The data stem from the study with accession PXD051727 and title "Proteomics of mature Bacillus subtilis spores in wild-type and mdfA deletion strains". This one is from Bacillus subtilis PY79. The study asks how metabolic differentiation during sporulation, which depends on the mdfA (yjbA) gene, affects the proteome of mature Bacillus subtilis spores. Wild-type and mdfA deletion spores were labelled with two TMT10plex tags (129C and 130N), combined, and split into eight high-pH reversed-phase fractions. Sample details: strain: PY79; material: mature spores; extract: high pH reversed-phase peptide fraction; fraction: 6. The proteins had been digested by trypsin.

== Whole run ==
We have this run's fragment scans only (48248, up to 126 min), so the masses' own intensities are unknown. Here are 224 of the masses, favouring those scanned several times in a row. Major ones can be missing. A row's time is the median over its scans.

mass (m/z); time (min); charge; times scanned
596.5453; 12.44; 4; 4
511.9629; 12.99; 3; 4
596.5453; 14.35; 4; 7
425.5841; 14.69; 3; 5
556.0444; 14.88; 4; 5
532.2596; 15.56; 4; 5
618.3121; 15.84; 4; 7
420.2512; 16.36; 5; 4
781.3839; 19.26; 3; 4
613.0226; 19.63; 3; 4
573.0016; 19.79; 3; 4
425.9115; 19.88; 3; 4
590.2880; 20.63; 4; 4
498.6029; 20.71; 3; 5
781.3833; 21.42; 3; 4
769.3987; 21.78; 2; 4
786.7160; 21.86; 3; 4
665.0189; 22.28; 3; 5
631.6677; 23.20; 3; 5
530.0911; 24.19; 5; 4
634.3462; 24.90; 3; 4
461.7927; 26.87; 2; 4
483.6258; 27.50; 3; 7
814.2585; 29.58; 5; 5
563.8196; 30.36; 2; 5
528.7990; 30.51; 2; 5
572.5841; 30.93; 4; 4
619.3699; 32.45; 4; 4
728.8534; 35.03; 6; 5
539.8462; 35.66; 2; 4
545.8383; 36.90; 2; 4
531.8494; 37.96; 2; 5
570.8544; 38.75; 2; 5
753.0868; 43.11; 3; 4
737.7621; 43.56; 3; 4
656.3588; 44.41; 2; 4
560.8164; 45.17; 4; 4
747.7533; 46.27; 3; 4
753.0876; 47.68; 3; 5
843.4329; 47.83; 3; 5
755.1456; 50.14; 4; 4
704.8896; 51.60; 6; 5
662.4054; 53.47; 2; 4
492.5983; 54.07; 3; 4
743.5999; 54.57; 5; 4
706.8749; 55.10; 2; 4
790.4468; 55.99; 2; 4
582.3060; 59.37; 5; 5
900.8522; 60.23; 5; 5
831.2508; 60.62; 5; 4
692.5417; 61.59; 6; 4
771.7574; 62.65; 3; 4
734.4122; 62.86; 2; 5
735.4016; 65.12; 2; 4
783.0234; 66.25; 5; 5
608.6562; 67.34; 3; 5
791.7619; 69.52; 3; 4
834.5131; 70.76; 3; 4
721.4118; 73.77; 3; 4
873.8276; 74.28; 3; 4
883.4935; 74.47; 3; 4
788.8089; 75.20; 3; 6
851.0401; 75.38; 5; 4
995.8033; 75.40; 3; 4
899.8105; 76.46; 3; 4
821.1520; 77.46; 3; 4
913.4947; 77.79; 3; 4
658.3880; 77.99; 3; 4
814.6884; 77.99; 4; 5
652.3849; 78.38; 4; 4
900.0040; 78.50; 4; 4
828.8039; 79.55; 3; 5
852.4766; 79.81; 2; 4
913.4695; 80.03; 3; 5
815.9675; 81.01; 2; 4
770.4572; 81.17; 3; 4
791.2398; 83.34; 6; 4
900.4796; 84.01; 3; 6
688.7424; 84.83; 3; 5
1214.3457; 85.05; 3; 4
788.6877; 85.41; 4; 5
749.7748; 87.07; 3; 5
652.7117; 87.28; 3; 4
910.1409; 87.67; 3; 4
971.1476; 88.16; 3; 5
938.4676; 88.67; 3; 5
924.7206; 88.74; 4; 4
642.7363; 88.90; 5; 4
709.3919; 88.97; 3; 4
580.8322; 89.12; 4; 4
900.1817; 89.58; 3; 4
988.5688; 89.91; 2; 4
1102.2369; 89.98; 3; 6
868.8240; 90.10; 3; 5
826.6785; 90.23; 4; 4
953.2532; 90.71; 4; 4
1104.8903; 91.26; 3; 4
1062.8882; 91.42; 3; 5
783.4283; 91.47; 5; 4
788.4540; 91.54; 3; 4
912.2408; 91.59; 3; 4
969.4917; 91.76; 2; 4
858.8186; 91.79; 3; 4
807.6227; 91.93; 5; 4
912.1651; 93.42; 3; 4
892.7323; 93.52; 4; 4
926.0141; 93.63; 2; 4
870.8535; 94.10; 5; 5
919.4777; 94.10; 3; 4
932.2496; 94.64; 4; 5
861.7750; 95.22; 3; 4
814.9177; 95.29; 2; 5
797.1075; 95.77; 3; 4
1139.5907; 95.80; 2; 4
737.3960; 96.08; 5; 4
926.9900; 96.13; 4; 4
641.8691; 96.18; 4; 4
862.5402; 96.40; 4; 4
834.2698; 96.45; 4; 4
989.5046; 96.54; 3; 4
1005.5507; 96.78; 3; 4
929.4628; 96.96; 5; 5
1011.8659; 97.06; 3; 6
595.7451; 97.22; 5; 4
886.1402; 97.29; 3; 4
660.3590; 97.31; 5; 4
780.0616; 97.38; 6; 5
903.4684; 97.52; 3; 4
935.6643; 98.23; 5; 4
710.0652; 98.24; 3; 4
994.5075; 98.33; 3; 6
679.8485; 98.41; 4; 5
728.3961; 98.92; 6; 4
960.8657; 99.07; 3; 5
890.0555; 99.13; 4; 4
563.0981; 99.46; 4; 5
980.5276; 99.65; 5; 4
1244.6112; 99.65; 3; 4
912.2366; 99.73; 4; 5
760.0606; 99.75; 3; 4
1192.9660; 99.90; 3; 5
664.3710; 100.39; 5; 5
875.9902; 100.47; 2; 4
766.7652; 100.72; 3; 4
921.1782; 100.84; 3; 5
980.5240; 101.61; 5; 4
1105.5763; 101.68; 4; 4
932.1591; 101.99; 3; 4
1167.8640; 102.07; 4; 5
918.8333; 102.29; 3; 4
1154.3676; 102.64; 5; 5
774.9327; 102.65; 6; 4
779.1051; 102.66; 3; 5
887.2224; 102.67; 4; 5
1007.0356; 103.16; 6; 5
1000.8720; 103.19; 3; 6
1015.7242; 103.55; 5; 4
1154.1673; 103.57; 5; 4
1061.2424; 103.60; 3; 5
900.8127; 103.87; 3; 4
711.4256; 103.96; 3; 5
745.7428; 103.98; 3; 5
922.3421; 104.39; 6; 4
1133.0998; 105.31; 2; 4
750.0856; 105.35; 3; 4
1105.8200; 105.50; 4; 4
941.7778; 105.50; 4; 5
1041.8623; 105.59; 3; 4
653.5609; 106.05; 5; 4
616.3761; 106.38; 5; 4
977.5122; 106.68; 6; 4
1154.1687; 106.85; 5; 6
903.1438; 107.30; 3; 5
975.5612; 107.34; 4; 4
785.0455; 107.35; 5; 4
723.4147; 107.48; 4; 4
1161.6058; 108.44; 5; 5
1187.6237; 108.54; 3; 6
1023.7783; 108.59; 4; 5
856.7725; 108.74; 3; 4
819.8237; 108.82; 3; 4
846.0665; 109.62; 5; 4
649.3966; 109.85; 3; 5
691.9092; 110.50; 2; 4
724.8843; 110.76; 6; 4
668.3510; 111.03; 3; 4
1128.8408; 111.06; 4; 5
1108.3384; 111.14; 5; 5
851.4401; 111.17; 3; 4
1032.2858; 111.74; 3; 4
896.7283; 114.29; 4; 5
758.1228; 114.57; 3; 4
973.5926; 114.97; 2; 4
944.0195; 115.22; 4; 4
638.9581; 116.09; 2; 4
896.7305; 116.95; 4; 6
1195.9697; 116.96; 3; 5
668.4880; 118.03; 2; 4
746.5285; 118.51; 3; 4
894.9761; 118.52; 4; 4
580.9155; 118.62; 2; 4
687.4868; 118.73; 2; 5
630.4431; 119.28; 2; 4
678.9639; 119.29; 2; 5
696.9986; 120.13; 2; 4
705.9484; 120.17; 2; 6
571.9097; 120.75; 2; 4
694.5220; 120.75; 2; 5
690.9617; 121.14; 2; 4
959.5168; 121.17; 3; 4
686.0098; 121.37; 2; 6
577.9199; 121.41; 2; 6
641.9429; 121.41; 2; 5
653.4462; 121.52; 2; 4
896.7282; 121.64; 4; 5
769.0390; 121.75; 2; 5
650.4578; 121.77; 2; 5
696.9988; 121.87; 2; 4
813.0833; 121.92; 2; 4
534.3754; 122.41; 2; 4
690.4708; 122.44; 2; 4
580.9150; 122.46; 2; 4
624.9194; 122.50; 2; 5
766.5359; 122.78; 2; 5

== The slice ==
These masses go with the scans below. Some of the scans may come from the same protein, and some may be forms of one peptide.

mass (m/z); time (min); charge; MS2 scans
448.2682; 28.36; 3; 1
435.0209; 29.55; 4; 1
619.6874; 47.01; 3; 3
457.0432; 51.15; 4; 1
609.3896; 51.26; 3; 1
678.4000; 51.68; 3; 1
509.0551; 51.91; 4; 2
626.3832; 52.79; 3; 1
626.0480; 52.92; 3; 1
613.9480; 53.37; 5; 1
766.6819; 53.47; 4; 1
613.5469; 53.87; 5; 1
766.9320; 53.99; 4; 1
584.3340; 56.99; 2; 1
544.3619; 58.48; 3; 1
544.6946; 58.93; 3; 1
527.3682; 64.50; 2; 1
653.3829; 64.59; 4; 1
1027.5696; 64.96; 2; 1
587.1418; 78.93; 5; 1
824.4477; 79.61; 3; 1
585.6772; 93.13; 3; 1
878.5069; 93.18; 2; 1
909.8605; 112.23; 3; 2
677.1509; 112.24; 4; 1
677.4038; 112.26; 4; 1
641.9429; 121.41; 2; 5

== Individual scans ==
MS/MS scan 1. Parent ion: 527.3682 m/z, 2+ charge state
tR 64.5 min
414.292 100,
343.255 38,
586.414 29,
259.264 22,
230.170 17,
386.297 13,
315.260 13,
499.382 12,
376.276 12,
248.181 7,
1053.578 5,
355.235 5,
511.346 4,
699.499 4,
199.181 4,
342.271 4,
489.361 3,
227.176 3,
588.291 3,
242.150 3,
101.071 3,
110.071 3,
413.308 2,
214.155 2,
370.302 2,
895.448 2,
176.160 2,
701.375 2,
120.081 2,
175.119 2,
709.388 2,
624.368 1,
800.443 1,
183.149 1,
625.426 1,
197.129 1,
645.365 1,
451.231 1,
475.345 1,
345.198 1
Fragment matches:
Q immonium 101.071
a2 199.181
b2 227.176
whole tag 230.170
b3 355.235
y1 376.276
y2 489.361
y3 586.414
y4 699.499
ID: ILQLPIK[TMT6plex] - 99%

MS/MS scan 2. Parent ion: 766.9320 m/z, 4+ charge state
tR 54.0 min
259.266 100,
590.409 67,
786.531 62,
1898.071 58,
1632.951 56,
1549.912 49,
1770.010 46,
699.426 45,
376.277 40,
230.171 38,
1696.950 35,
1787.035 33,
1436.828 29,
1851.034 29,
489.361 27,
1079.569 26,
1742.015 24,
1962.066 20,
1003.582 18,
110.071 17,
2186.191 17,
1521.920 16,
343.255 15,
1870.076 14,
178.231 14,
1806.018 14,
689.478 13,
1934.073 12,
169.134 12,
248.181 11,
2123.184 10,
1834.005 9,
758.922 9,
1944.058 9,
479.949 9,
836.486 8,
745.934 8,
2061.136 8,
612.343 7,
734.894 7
Fragment matches:
H immonium 110.071
whole tag 230.171
b1 343.255
y1 376.277
y2 489.361
y3 590.409
y4 689.478
b4 699.426
y5 786.531
b5 836.486
y7 1003.582
b7 1079.569
b8 1436.828
a9 1521.920
b9 1549.912
b10-CH4SO 1632.951
b10 1696.950
b11-CH4SO 1770.010
a11 1806.018
b11 1834.005
b12-CH4SO 1898.071
a12 1934.073
b12-H2O 1944.058
b12 1962.066
b13 2061.136
ID: [TMT6plex]-IIQDHQDK[TMT6plex]LM[Oxidation]HQVGC[Carbamidomethyl]PVTIK[TMT6plex] as its M+1 isotope - 98%

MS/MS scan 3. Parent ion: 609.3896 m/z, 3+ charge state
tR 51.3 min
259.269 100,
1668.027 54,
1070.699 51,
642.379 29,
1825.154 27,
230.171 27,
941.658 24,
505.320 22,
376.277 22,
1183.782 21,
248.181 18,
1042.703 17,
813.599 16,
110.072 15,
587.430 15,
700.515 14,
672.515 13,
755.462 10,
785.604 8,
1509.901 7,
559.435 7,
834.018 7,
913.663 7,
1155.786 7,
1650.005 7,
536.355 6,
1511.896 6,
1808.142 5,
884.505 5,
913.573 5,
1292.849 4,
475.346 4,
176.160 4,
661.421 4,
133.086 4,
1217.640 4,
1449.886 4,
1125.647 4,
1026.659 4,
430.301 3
Fragment matches:
H immonium 110.072
whole tag 230.171
y1 376.277
y2 505.320
a1 559.435
b1 587.430
y3 642.379
a2 672.515
b2 700.515
y4 755.462
a3 785.604
b3 813.599
y5 884.505
a4 913.663
b4 941.658
a5 1042.703
b5 1070.699
y7 1125.647
a6 1155.786
b6 1183.782
b8 1449.886
p 1825.154
ID: [TMT6plex]-K[TMT6plex]ILQELHEK[TMT6plex] as its M+1 isotope - 99%

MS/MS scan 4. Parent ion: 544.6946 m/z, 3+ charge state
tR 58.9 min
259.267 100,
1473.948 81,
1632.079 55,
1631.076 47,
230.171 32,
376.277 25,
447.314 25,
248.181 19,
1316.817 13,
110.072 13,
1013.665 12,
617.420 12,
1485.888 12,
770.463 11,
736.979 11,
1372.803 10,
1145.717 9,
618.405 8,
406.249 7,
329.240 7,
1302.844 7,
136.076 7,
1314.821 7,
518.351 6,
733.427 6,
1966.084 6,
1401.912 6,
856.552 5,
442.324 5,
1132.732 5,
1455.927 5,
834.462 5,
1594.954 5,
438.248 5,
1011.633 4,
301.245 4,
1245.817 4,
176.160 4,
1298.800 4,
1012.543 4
Fragment matches:
whole tag 230.171
a1 301.245
b1 329.240
y1 376.277
b2 442.324
y3 618.405
y4 733.427
y7 1302.844
p 1631.076
p isotope 1632.079
ID: [TMT6plex]-VLVK[TMT6plex]DLEK[TMT6plex] as its M+1 isotope - 85%

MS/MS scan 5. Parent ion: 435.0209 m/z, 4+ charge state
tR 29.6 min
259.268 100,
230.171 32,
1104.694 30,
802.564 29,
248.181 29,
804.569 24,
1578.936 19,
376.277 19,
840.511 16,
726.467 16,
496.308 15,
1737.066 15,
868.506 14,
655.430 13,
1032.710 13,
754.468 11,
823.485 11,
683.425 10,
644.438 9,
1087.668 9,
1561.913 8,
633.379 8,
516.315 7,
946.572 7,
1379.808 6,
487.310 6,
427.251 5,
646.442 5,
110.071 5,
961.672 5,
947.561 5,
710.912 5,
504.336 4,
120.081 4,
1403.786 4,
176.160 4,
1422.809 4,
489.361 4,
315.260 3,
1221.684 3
Fragment matches:
F immonium 120.081
whole tag 230.171
y1 376.277
y2-NH3 487.310
y2 504.336
b2-NH3 516.315
y3 633.379
b5-NH3 1087.668
b5 1104.694
p 1737.066
ID: [TMT6plex]-RFVK[TMT6plex]DEQK[TMT6plex] - 90%

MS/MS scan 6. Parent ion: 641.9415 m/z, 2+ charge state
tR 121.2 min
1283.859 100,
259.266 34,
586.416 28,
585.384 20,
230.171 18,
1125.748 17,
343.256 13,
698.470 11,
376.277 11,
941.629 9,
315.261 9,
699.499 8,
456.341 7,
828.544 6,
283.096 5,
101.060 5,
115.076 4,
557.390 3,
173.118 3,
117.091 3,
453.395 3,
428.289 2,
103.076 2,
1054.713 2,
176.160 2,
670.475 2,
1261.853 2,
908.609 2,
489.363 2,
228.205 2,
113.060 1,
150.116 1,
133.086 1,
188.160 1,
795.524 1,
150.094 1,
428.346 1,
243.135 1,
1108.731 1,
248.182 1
Against scan 1, this peptide measures about 229.15 Da heavier. The peaks in common include scan 1's y1, y2, y3 and y4.
Fragment matches:
whole tag 230.171
a1 315.261
b1 343.256
y1 376.277
a2 428.346
b2 456.341
y2 489.363
y3 586.416
y4 699.499
ID: [TMT6plex]-ILQLPIK[TMT6plex] - 90%

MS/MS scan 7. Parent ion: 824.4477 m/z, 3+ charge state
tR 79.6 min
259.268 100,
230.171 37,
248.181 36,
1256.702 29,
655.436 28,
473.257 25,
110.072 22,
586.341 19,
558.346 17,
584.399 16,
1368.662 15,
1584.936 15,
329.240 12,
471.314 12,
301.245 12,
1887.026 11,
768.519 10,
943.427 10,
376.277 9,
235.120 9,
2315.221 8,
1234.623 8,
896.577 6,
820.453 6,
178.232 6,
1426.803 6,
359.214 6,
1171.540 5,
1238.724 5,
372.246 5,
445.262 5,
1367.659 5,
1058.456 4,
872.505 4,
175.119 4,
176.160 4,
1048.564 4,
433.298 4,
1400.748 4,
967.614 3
Fragment matches:
H immonium 110.072
y1 175.119
whole tag 230.171
b2 372.246
b3 471.314
b4 584.399
b5 655.436
b6 768.519
b7 896.577
y7 943.427
b8 967.614
y8 1058.456
y9 1171.540
y11 1367.659
ID: [TMT6plex]-AAVLALQAHPVLN[Deamidated]SFYQNER - 95%

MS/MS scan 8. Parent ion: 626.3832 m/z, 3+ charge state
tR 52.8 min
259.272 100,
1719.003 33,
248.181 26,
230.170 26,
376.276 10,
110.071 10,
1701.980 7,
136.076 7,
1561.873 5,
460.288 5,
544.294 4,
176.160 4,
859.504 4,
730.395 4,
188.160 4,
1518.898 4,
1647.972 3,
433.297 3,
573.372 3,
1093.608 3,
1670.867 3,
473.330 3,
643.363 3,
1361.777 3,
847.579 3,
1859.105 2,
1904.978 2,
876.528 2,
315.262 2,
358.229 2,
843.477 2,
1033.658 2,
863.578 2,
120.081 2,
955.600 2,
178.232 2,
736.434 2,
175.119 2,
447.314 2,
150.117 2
Fragment matches:
whole tag 230.170
b1 358.229
y1 376.276
b3 544.294
b4 643.363
b5 730.395
b6 843.477
y3 847.579
y4 1033.658
y9 1518.898
ID: [TMT6plex]-QGEVSIWNK[TMT6plex]K[TMT6plex] as its M+1 isotope - 90%

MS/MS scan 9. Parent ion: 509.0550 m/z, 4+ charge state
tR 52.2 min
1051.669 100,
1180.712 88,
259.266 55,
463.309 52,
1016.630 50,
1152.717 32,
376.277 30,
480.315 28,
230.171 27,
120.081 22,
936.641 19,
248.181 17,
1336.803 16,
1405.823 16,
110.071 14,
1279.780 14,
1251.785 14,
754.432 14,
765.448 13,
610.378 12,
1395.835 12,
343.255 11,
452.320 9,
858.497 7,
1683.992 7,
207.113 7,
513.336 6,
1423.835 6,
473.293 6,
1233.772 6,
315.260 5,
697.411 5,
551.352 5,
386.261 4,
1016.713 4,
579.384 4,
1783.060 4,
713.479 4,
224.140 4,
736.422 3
Fragment matches:
H immonium 110.071
F immonium 120.081
whole tag 230.171
a1 315.260
b1 343.255
y1 376.277
a2 452.320
y2 463.309
K[TMT6plex]D internal 473.293
b2 480.315
b3 579.384
y3 610.378
y4 697.411
y5-H2O 736.422
y5 754.432
b4 936.641
b5 1051.669
a6 1152.717
b6 1180.712
a7 1251.785
b7 1279.780
b8 1336.803
a9 1395.835
b9-H2O 1405.823
b9 1423.835
ID: [TMT6plex]-IHVK[TMT6plex]DEVGSFSK[TMT6plex] - 99%

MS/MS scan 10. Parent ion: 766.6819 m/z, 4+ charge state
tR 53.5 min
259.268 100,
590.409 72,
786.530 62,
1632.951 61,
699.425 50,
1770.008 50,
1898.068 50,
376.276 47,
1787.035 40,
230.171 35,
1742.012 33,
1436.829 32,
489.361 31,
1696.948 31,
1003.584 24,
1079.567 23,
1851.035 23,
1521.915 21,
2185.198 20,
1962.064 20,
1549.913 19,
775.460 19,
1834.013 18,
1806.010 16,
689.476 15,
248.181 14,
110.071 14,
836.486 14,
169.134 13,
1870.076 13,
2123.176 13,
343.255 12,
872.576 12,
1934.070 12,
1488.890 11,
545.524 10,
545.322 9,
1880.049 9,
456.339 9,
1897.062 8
Fragment matches:
H immonium 110.071
whole tag 230.171
b1 343.255
y1 376.276
b2 456.339
y2 489.361
y3 590.409
y4 689.476
b4 699.425
b9²⁺ 775.460
y5 786.530
b5 836.486
y7 1003.584
b7 1079.567
b8 1436.829
a9 1521.915
b9 1549.913
b10-CH4SO 1632.951
b10 1696.948
b11-CH4SO 1770.008
a11 1806.010
b11 1834.013
b12-CH4SO 1898.068
a12 1934.070
b12 1962.064
ID: [TMT6plex]-IIQDHQDK[TMT6plex]LM[Oxidation]HQVGC[Carbamidomethyl]PVTIK[TMT6plex] - 99%

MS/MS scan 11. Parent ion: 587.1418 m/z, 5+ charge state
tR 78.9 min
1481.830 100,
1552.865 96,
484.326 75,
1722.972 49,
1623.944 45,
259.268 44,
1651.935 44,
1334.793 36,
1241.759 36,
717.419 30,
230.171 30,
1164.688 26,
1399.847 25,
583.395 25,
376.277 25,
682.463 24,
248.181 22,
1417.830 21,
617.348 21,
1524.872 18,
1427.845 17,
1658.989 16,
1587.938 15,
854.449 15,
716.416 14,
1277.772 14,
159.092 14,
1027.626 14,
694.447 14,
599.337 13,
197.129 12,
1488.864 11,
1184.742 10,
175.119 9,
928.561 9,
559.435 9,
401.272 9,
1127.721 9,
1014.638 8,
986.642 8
Fragment matches:
y1 175.119
VP internal 197.129
whole tag 230.171
y4 484.326
y5 583.395
y6 682.463
b4 694.447
y14-NH3²⁺ 717.419
b6 928.561
b7 1027.626
b8 1164.688
b9 1277.772
b10 1334.793
b11-CH4SO 1417.830
b11 1481.830
b12-CH4SO 1488.864
a12 1524.872
b12 1552.865
b13-CH4SO 1587.938
a13 1623.944
b13 1651.935
b14 1722.972
ID: [TMT6plex]-IITHPHVHLGM[Oxidation]AVALEN[Deamidated]GLVVPVIR - 85%; [TMT6plex]-IITHPHVHLGM[Oxidation]AVALENGLVVPVIR as its M+1 isotope - 5%

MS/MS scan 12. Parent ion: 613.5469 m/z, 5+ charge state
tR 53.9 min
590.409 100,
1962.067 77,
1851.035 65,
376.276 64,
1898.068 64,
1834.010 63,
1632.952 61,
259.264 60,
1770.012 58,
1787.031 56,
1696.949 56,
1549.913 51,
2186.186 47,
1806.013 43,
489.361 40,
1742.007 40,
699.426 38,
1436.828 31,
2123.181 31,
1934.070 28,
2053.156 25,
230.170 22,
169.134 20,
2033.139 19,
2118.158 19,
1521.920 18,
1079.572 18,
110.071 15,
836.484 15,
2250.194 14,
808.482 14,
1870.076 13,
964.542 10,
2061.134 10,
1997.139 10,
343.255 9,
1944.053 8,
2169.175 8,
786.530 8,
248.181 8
Same neutral mass as scan 10, at another charge and at about the same time. The peaks in common include scan 10's b9, b10, b11, b12, y1, y2, y3 and y5.
Fragment matches:
H immonium 110.071
whole tag 230.170
b1 343.255
y1 376.276
y2 489.361
y3 590.409
b4 699.426
y5 786.530
b5 836.484
b6 964.542
b7 1079.572
b8 1436.828
a9 1521.920
b9 1549.913
b10-CH4SO 1632.952
b10 1696.949
b11-CH4SO 1770.012
a11 1806.013
b11 1834.010
b12-CH4SO 1898.068
a12 1934.070
b12-H2O 1944.053
b12 1962.067
b13-CH4SO 1997.139
a13 2033.139
b13 2061.134
b14 2118.158
ID: [TMT6plex]-IIQDHQDK[TMT6plex]LM[Oxidation]HQVGC[Carbamidomethyl]PVTIK[TMT6plex] - 99%

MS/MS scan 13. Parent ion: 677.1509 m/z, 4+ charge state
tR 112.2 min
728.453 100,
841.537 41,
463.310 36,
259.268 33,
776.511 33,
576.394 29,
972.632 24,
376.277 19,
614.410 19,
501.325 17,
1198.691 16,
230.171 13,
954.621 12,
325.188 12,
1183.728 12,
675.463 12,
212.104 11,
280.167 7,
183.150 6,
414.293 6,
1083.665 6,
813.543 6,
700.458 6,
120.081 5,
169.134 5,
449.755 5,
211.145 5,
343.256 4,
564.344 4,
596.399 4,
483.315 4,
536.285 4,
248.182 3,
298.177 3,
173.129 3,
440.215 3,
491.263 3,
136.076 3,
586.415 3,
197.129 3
Fragment matches:
PV-CO internal 169.134
PL-CO internal 183.150
PV internal 197.129
PL internal 211.145
NP internal 212.104
whole tag 230.171
PVT-H2O internal 280.167
PVT internal 298.177
PLN internal 325.188
b1 343.256
y1 376.277
b2 414.293
DPLN internal 440.215
y2 463.310
b3-H2O 483.315
b3 501.325
PLNPN internal 536.285
y3 576.394
a4 586.415
b4-H2O 596.399
b4 614.410
y4 675.463
a5 700.458
b5 728.453
y5 776.511
a6 813.543
b6 841.537
b7 954.621
y7 972.632
b8 1083.665
y9 1183.728
b9 1198.691
ID: [TMT6plex]-LASLNILEDPLNPNPVTVLSK[TMT6plex] - 99%

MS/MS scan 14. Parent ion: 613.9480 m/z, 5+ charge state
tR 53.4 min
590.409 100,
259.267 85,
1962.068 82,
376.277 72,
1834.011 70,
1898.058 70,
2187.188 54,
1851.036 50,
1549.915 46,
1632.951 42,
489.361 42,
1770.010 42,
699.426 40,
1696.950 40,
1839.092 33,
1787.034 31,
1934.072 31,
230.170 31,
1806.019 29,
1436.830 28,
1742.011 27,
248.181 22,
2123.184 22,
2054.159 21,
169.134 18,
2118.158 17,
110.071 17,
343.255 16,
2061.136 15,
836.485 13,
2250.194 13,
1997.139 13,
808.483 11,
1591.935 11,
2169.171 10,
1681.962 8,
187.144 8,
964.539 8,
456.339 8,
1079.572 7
Fragment matches:
H immonium 110.071
whole tag 230.170
b1 343.255
y1 376.277
b2 456.339
y2 489.361
y3 590.409
b4 699.426
b5 836.485
b6 964.539
b7 1079.572
b8 1436.830
b9 1549.915
b10-CH4SO 1632.951
b10 1696.950
b11-CH4SO 1770.010
a11 1806.019
b11 1834.011
b12-CH4SO 1898.058
a12 1934.072
b12 1962.068
b13-CH4SO 1997.139
b14-CH4SO 2054.159
b13 2061.136
b14 2118.158
ID: [TMT6plex]-IIQDHQDK[TMT6plex]LM[Oxidation]HQVGC[Carbamidomethyl]PVTIK[TMT6plex] as its M+2 isotope - 98%

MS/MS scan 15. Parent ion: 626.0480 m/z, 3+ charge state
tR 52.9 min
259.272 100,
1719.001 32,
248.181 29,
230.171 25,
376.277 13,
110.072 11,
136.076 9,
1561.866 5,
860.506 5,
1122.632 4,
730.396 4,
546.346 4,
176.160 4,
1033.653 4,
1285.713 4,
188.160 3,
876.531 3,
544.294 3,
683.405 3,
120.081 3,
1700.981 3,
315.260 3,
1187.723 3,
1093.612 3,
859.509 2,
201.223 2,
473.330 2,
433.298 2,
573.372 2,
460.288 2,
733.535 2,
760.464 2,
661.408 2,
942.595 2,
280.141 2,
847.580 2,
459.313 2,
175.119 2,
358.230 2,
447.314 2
Fragment matches:
whole tag 230.171
b1 358.230
y1 376.277
b3 544.294
b5 730.396
y2 733.535
y3 847.580
y4 1033.653
ID: [TMT6plex]-QGEVSIWNK[TMT6plex]K[TMT6plex] - 90%

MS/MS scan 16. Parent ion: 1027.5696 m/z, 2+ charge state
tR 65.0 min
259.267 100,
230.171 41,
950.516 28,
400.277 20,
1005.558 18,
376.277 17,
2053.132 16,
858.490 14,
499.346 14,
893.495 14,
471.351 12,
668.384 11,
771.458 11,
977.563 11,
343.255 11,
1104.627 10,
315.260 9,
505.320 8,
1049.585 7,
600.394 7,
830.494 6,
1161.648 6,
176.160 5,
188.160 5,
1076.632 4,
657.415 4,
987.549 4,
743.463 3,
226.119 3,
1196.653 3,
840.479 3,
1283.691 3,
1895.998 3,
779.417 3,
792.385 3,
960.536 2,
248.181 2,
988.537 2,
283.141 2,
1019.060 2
Fragment matches:
PQ internal 226.119
whole tag 230.171
GPQ internal 283.141
a1 315.260
b1 343.255
y1 376.277
b2 400.277
a3 471.351
b3 499.346
y2 505.320
b4 600.394
b5 657.415
y3 668.384
a6 743.463
b6 771.458
y4-NH3 779.417
a7 830.494
b7-H2O 840.479
b7 858.490
y5 893.495
y6 950.516
a8 977.563
b8-H2O 987.549
b8-NH3 988.537
b8 1005.558
p-NH3²⁺ 1019.060
y7 1049.585
a9 1076.632
b9 1104.627
b10 1161.648
y8 1196.653
y9 1283.691
ID: [TMT6plex]-LGVTGNSFVGPQYEK[TMT6plex] - 99%

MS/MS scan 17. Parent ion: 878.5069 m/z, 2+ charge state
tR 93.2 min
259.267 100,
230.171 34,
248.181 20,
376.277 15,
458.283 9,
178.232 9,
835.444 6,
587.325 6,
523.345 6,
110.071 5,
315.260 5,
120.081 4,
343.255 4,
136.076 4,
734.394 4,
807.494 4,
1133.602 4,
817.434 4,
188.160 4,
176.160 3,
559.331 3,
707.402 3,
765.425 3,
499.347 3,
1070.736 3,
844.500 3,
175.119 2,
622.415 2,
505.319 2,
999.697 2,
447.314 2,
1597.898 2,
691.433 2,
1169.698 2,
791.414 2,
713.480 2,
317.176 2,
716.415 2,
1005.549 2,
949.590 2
Fragment matches:
F immonium 120.081
whole tag 230.171
a1 315.260
b1 343.255
y1 376.277
b2 458.283
y2 523.345
a3 559.331
b3 587.325
y3 622.415
b4 734.394
y5 807.494
b5-H2O 817.434
b5 835.444
b7 1005.549
b8 1133.602
ID: [TMT6plex]-LDEFTIGQVFK[TMT6plex] as its M+1 isotope - 99%

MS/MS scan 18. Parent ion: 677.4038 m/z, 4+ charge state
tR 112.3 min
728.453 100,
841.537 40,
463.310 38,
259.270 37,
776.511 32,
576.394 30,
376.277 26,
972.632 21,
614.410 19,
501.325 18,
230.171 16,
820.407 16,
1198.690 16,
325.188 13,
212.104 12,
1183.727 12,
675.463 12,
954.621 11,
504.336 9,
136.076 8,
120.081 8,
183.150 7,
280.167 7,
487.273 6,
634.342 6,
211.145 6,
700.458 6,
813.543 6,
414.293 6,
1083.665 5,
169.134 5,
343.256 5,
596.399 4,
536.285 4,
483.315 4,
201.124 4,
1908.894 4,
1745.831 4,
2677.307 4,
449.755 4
Fragment matches:
PL-CO internal 183.150
SL internal 201.124
PL internal 211.145
NP internal 212.104
whole tag 230.171
PLN internal 325.188
b1 343.256
y1 376.277
b2 414.293
y2 463.310
b3-H2O 483.315
b3 501.325
PLNPN internal 536.285
y3 576.394
b4-H2O 596.399
b4 614.410
y4 675.463
a5 700.458
b5 728.453
y5 776.511
a6 813.543
b6 841.537
b7 954.621
y7 972.632
b8 1083.665
y9 1183.727
b9 1198.690
ID: [TMT6plex]-LASLNILEDPLNPNPVTVLSK[TMT6plex] as its M+1 isotope - 98%

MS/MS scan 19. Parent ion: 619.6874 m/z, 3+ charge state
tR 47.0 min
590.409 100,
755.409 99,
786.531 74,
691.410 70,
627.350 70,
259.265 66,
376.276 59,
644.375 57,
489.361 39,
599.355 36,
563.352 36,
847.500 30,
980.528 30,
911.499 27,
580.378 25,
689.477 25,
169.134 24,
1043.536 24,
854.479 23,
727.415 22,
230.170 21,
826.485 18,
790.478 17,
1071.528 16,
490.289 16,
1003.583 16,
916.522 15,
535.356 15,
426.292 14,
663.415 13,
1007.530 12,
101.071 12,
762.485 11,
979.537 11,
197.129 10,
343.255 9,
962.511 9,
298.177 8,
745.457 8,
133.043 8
Relative to scan 12, the neutral mass is about 1206.66 Da lighter. Recurring here: that scan's b1, y1, y2, y3 and y5. Moved by the same mass: that scan's b10 to 490.289 (b2 here), b11 to 627.350 (b3 here), b12 to 755.409 (b4 here), b13 to 854.479 (b5 here), b14 to 911.499 (b6 here).
Fragment matches:
Q immonium 101.071
C(cam) immonium 133.043
PV-CO internal 169.134
PV internal 197.129
whole tag 230.170
PVT internal 298.177
b1 343.255
y1 376.276
b2-CH4SO 426.292
y2 489.361
b2 490.289
b3-CH4SO 563.352
y3 590.409
a3 599.355
b3 627.350
y4 689.477
b4-CH4SO 691.410
a4 727.415
b4 755.409
y5 786.531
b5-CH4SO 790.478
a5 826.485
b6-CH4SO 847.500
b5 854.479
b6 911.499
y7 1003.583
b7-CH4SO 1007.530
a7 1043.536
b7 1071.528
ID: [TMT6plex]-LM[Oxidation]HQVGC[Carbamidomethyl]PVTIK[TMT6plex] - 99%

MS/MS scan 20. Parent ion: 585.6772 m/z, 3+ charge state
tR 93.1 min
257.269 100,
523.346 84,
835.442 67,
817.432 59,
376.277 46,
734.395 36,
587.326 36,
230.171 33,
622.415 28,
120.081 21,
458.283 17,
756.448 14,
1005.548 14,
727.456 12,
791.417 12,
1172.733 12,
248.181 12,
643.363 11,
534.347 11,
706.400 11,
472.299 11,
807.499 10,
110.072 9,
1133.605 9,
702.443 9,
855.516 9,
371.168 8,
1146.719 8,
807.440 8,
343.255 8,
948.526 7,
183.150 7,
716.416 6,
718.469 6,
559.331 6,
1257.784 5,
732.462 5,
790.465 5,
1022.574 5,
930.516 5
Fragment matches:
F immonium 120.081
whole tag 230.171
b1 343.255
y1 376.277
b2 458.283
y2 523.346
a3 559.331
b3 587.326
y3 622.415
a4 706.400
y4-H2O 732.462
b4 734.395
y5-NH3 790.465
y5 807.499
b5-H2O 817.432
b5 835.442
b6-H2O 930.516
b6 948.526
b7 1005.548
b8 1133.605
ID: [TMT6plex]-LDEFTIGQVFK[TMT6plex] - 99%

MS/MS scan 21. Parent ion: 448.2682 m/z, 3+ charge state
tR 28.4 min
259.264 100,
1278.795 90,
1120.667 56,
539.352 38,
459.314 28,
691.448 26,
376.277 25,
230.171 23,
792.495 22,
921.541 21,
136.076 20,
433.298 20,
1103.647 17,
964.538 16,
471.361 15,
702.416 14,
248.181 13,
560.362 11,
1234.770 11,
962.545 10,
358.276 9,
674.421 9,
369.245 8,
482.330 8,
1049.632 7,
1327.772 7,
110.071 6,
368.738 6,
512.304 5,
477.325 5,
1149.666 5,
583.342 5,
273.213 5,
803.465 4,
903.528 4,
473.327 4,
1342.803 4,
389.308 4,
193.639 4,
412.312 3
Fragment matches:
Y immonium 136.076
b1²⁺ 193.639
whole tag 230.171
a1 358.276
y1 376.277
y2-CH4SO 459.314
a2 471.361
b2-NH3 482.330
b3-NH3 539.352
y3-CH4SO 560.362
b4-NH3 702.416
b5-NH3 803.465
b6-CH4SO 903.528
ID: [TMT6plex]-RLGYTM[Oxidation]K[TMT6plex] - 90%

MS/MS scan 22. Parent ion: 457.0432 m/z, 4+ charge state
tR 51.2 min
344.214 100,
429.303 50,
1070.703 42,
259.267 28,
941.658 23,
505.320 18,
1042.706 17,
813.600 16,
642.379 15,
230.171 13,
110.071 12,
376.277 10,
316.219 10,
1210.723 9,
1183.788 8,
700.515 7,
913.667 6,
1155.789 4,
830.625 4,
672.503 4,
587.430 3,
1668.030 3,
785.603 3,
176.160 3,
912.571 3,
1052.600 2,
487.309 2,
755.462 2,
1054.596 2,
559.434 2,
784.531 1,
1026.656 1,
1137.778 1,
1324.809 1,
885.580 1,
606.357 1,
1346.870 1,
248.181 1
Fragment matches:
H immonium 110.071
whole tag 230.171
y1 376.277
y2-H2O 487.309
y2 505.320
a1 559.434
b1 587.430
y3 642.379
b2 700.515
y4 755.462
a3 785.603
b3 813.600
a4 913.667
b4 941.658
a5 1042.706
b5 1070.703
a6 1155.789
b6 1183.788
ID: [TMT6plex]-K[TMT6plex]ILQELHEK[TMT6plex] - 99%

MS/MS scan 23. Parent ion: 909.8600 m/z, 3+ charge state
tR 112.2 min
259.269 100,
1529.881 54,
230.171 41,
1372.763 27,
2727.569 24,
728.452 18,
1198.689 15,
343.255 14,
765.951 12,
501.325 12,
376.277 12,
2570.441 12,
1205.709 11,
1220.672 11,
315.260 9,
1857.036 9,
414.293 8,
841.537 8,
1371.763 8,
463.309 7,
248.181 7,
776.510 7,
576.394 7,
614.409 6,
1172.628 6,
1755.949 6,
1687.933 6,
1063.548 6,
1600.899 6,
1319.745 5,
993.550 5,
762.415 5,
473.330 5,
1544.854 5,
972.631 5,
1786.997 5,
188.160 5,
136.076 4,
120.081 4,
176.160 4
Fragment matches: nothing assigned
ID: no reliable match

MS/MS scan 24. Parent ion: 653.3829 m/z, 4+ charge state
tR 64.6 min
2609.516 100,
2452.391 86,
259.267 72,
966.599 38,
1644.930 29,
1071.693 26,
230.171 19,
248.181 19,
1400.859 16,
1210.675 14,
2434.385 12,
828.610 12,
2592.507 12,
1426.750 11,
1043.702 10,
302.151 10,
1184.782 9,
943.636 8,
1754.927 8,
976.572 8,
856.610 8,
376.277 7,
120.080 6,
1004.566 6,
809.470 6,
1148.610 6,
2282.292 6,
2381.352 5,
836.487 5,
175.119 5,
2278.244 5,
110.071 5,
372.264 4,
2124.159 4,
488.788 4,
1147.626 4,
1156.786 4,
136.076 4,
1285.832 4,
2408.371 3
Fragment matches:
F immonium 120.080
y1 175.119
whole tag 230.171
b3²⁺ 372.264
a4 828.610
y5-NH3 836.487
b4 856.610
b5 943.636
y6 966.599
a6 1043.702
b6 1071.693
a7 1156.786
b7 1184.782
y8 1210.675
b8 1285.832
b9 1400.859
y10 1426.750
b11 1644.930
y13 1754.927
y16 2282.292
ID: [TMT6plex]-VK[TMT6plex]GISQITDEDISFSK[TMT6plex]R - 99%

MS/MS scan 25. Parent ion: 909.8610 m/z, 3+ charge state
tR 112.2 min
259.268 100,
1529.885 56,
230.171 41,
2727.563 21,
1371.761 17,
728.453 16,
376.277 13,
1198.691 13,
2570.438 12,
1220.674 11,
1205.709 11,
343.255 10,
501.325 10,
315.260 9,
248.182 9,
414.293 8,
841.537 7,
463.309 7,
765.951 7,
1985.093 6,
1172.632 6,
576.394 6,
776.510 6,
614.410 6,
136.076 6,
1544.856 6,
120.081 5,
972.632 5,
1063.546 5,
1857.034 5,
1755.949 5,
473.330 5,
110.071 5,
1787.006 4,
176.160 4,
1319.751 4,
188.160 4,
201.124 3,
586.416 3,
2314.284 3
Fragment matches: nothing assigned
ID: unassigned

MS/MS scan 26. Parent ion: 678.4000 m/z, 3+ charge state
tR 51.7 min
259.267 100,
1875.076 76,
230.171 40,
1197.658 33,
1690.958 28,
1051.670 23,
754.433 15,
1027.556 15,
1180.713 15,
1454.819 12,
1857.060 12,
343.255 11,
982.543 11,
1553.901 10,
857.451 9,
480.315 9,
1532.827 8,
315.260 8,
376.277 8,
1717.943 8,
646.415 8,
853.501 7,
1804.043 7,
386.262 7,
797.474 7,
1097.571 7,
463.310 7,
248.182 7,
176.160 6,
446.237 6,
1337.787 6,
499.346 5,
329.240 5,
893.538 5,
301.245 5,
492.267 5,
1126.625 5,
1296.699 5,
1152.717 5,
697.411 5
Same neutral mass as scan 9, at another charge and at about the same time. The peaks in common include scan 9's b1, b2, b5, b6, y1, y2, y4 and y5.
Fragment matches:
whole tag 230.171
a1 315.260
b1 343.255
y1 376.277
y2 463.310
b2 480.315
y4 697.411
y5 754.433
y6 853.501
y7 982.543
b5 1051.670
y8 1097.571
a6 1152.717
b6 1180.713
y9 1454.819
y10 1553.901
y11 1690.958
ID: [TMT6plex]-IHVK[TMT6plex]DEVGSFSK[TMT6plex] - 90%

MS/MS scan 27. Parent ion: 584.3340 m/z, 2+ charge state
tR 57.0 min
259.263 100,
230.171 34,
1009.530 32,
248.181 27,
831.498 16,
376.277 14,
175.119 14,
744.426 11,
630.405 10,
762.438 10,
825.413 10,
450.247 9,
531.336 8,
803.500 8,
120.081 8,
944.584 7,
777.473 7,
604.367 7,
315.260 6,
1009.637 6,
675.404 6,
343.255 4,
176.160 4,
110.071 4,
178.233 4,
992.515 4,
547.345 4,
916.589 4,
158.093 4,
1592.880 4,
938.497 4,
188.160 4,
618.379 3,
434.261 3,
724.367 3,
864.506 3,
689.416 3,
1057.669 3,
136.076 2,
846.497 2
Fragment matches:
F immonium 120.081
y1-NH3 158.093
y1 175.119
whole tag 230.171
a1 315.260
b1 343.255
b3 531.336
b4 630.405
y6 724.367
b5 777.473
y7 825.413
b6-H2O 846.497
b6 864.506
ID: [TMT6plex]-ITSVFSER - 99%
Looks chimeric with: [TMT6plex]-GFIGASVEAANQK[TMT6plex] (3+, m/z 584.00): y1 376.277, b2 434.261, b3 547.345, b4 604.367, y3 618.379, b5 675.404, y4 689.416, b6 762.438

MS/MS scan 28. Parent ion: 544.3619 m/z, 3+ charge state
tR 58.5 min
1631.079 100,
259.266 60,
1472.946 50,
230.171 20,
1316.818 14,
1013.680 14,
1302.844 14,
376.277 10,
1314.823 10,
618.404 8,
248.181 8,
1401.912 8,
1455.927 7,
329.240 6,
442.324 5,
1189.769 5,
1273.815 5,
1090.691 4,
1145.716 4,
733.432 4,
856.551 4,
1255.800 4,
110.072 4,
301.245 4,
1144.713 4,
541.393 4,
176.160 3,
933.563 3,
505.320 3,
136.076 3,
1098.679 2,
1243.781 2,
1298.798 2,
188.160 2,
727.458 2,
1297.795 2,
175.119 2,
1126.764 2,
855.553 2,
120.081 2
Fragment matches:
whole tag 230.171
a1 301.245
b1 329.240
y1 376.277
b2 442.324
y2 505.320
b3 541.393
y3 618.404
y4 733.432
b5 1013.680
y5 1090.691
b6 1126.764
y6 1189.769
b7 1255.800
y7 1302.844
p 1631.079
ID: [TMT6plex]-VLVK[TMT6plex]DLEK[TMT6plex] - 99%

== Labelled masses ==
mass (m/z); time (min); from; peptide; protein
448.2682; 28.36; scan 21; [TMT6plex]-RLGYTM[Oxidation]K[TMT6plex]; hom
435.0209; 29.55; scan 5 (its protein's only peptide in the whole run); [TMT6plex]-RFVK[TMT6plex]DEQK[TMT6plex]; dltB (rests on one peptide)
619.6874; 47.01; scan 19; [TMT6plex]-LM[Oxidation]HQVGC[Carbamidomethyl]PVTIK[TMT6plex]; hom
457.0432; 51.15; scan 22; [TMT6plex]-K[TMT6plex]ILQELHEK[TMT6plex]; yerA
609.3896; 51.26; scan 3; [TMT6plex]-K[TMT6plex]ILQELHEK[TMT6plex] as its M+1 isotope; yerA
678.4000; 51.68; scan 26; [TMT6plex]-IHVK[TMT6plex]DEVGSFSK[TMT6plex]; hom
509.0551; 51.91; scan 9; [TMT6plex]-IHVK[TMT6plex]DEVGSFSK[TMT6plex]; hom
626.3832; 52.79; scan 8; [TMT6plex]-QGEVSIWNK[TMT6plex]K[TMT6plex] as its M+1 isotope; acoC
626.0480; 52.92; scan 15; [TMT6plex]-QGEVSIWNK[TMT6plex]K[TMT6plex]; acoC
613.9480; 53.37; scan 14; [TMT6plex]-IIQDHQDK[TMT6plex]LM[Oxidation]HQVGC[Carbamidomethyl]PVTIK[TMT6plex] as its M+2 isotope; hom
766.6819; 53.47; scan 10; [TMT6plex]-IIQDHQDK[TMT6plex]LM[Oxidation]HQVGC[Carbamidomethyl]PVTIK[TMT6plex]; hom
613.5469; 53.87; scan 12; [TMT6plex]-IIQDHQDK[TMT6plex]LM[Oxidation]HQVGC[Carbamidomethyl]PVTIK[TMT6plex]; hom
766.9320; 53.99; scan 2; [TMT6plex]-IIQDHQDK[TMT6plex]LM[Oxidation]HQVGC[Carbamidomethyl]PVTIK[TMT6plex] as its M+1 isotope; hom
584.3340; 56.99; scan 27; [TMT6plex]-ITSVFSER; hom
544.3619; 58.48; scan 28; [TMT6plex]-VLVK[TMT6plex]DLEK[TMT6plex]; hom
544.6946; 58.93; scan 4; [TMT6plex]-VLVK[TMT6plex]DLEK[TMT6plex] as its M+1 isotope; hom
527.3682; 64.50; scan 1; ILQLPIK[TMT6plex]; hom
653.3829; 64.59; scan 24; [TMT6plex]-VK[TMT6plex]GISQITDEDISFSK[TMT6plex]R; hom
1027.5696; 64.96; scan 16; [TMT6plex]-LGVTGNSFVGPQYEK[TMT6plex]; hom
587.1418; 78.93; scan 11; [TMT6plex]-IITHPHVHLGM[Oxidation]AVALEN[Deamidated]GLVVPVIR; acoC
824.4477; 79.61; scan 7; [TMT6plex]-AAVLALQAHPVLN[Deamidated]SFYQNER; acoC
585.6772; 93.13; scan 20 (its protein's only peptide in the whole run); [TMT6plex]-LDEFTIGQVFK[TMT6plex]; ydeM (rests on one peptide)
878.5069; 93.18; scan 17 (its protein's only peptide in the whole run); [TMT6plex]-LDEFTIGQVFK[TMT6plex] as its M+1 isotope; ydeM (rests on one peptide)
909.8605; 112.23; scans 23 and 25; unlabelled; -
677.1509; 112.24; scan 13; [TMT6plex]-LASLNILEDPLNPNPVTVLSK[TMT6plex]; yerA
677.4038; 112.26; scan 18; [TMT6plex]-LASLNILEDPLNPNPVTVLSK[TMT6plex] as its M+1 isotope; yerA
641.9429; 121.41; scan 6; [TMT6plex]-ILQLPIK[TMT6plex]; hom

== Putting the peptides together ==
- Scans 1, 2, 4, 6, 9, 10, 12, 14, 16, 19, 21, 24, 26, 27 and 28: 9 peptides of Homoserine dehydrogenase (hom, P19582). These scans cover residues 21-40, 42-49, 225-247, 323-337, 353-372 and 379-385 of its 433 residues.
- Scans 3, 13, 18 and 22: 2 peptides of Putative adenine deaminase YerA (yerA, O34909). These scans cover residues 262-270 and 338-358 of its 580 residues.
- Scans 7, 8, 11 and 15: 3 peptides of Dihydrolipoyllysine-residue acetyltransferase component of acetoin cleaving system (acoC, O31550). These scans cover residues 16-25 and 236-280 of its 398 residues.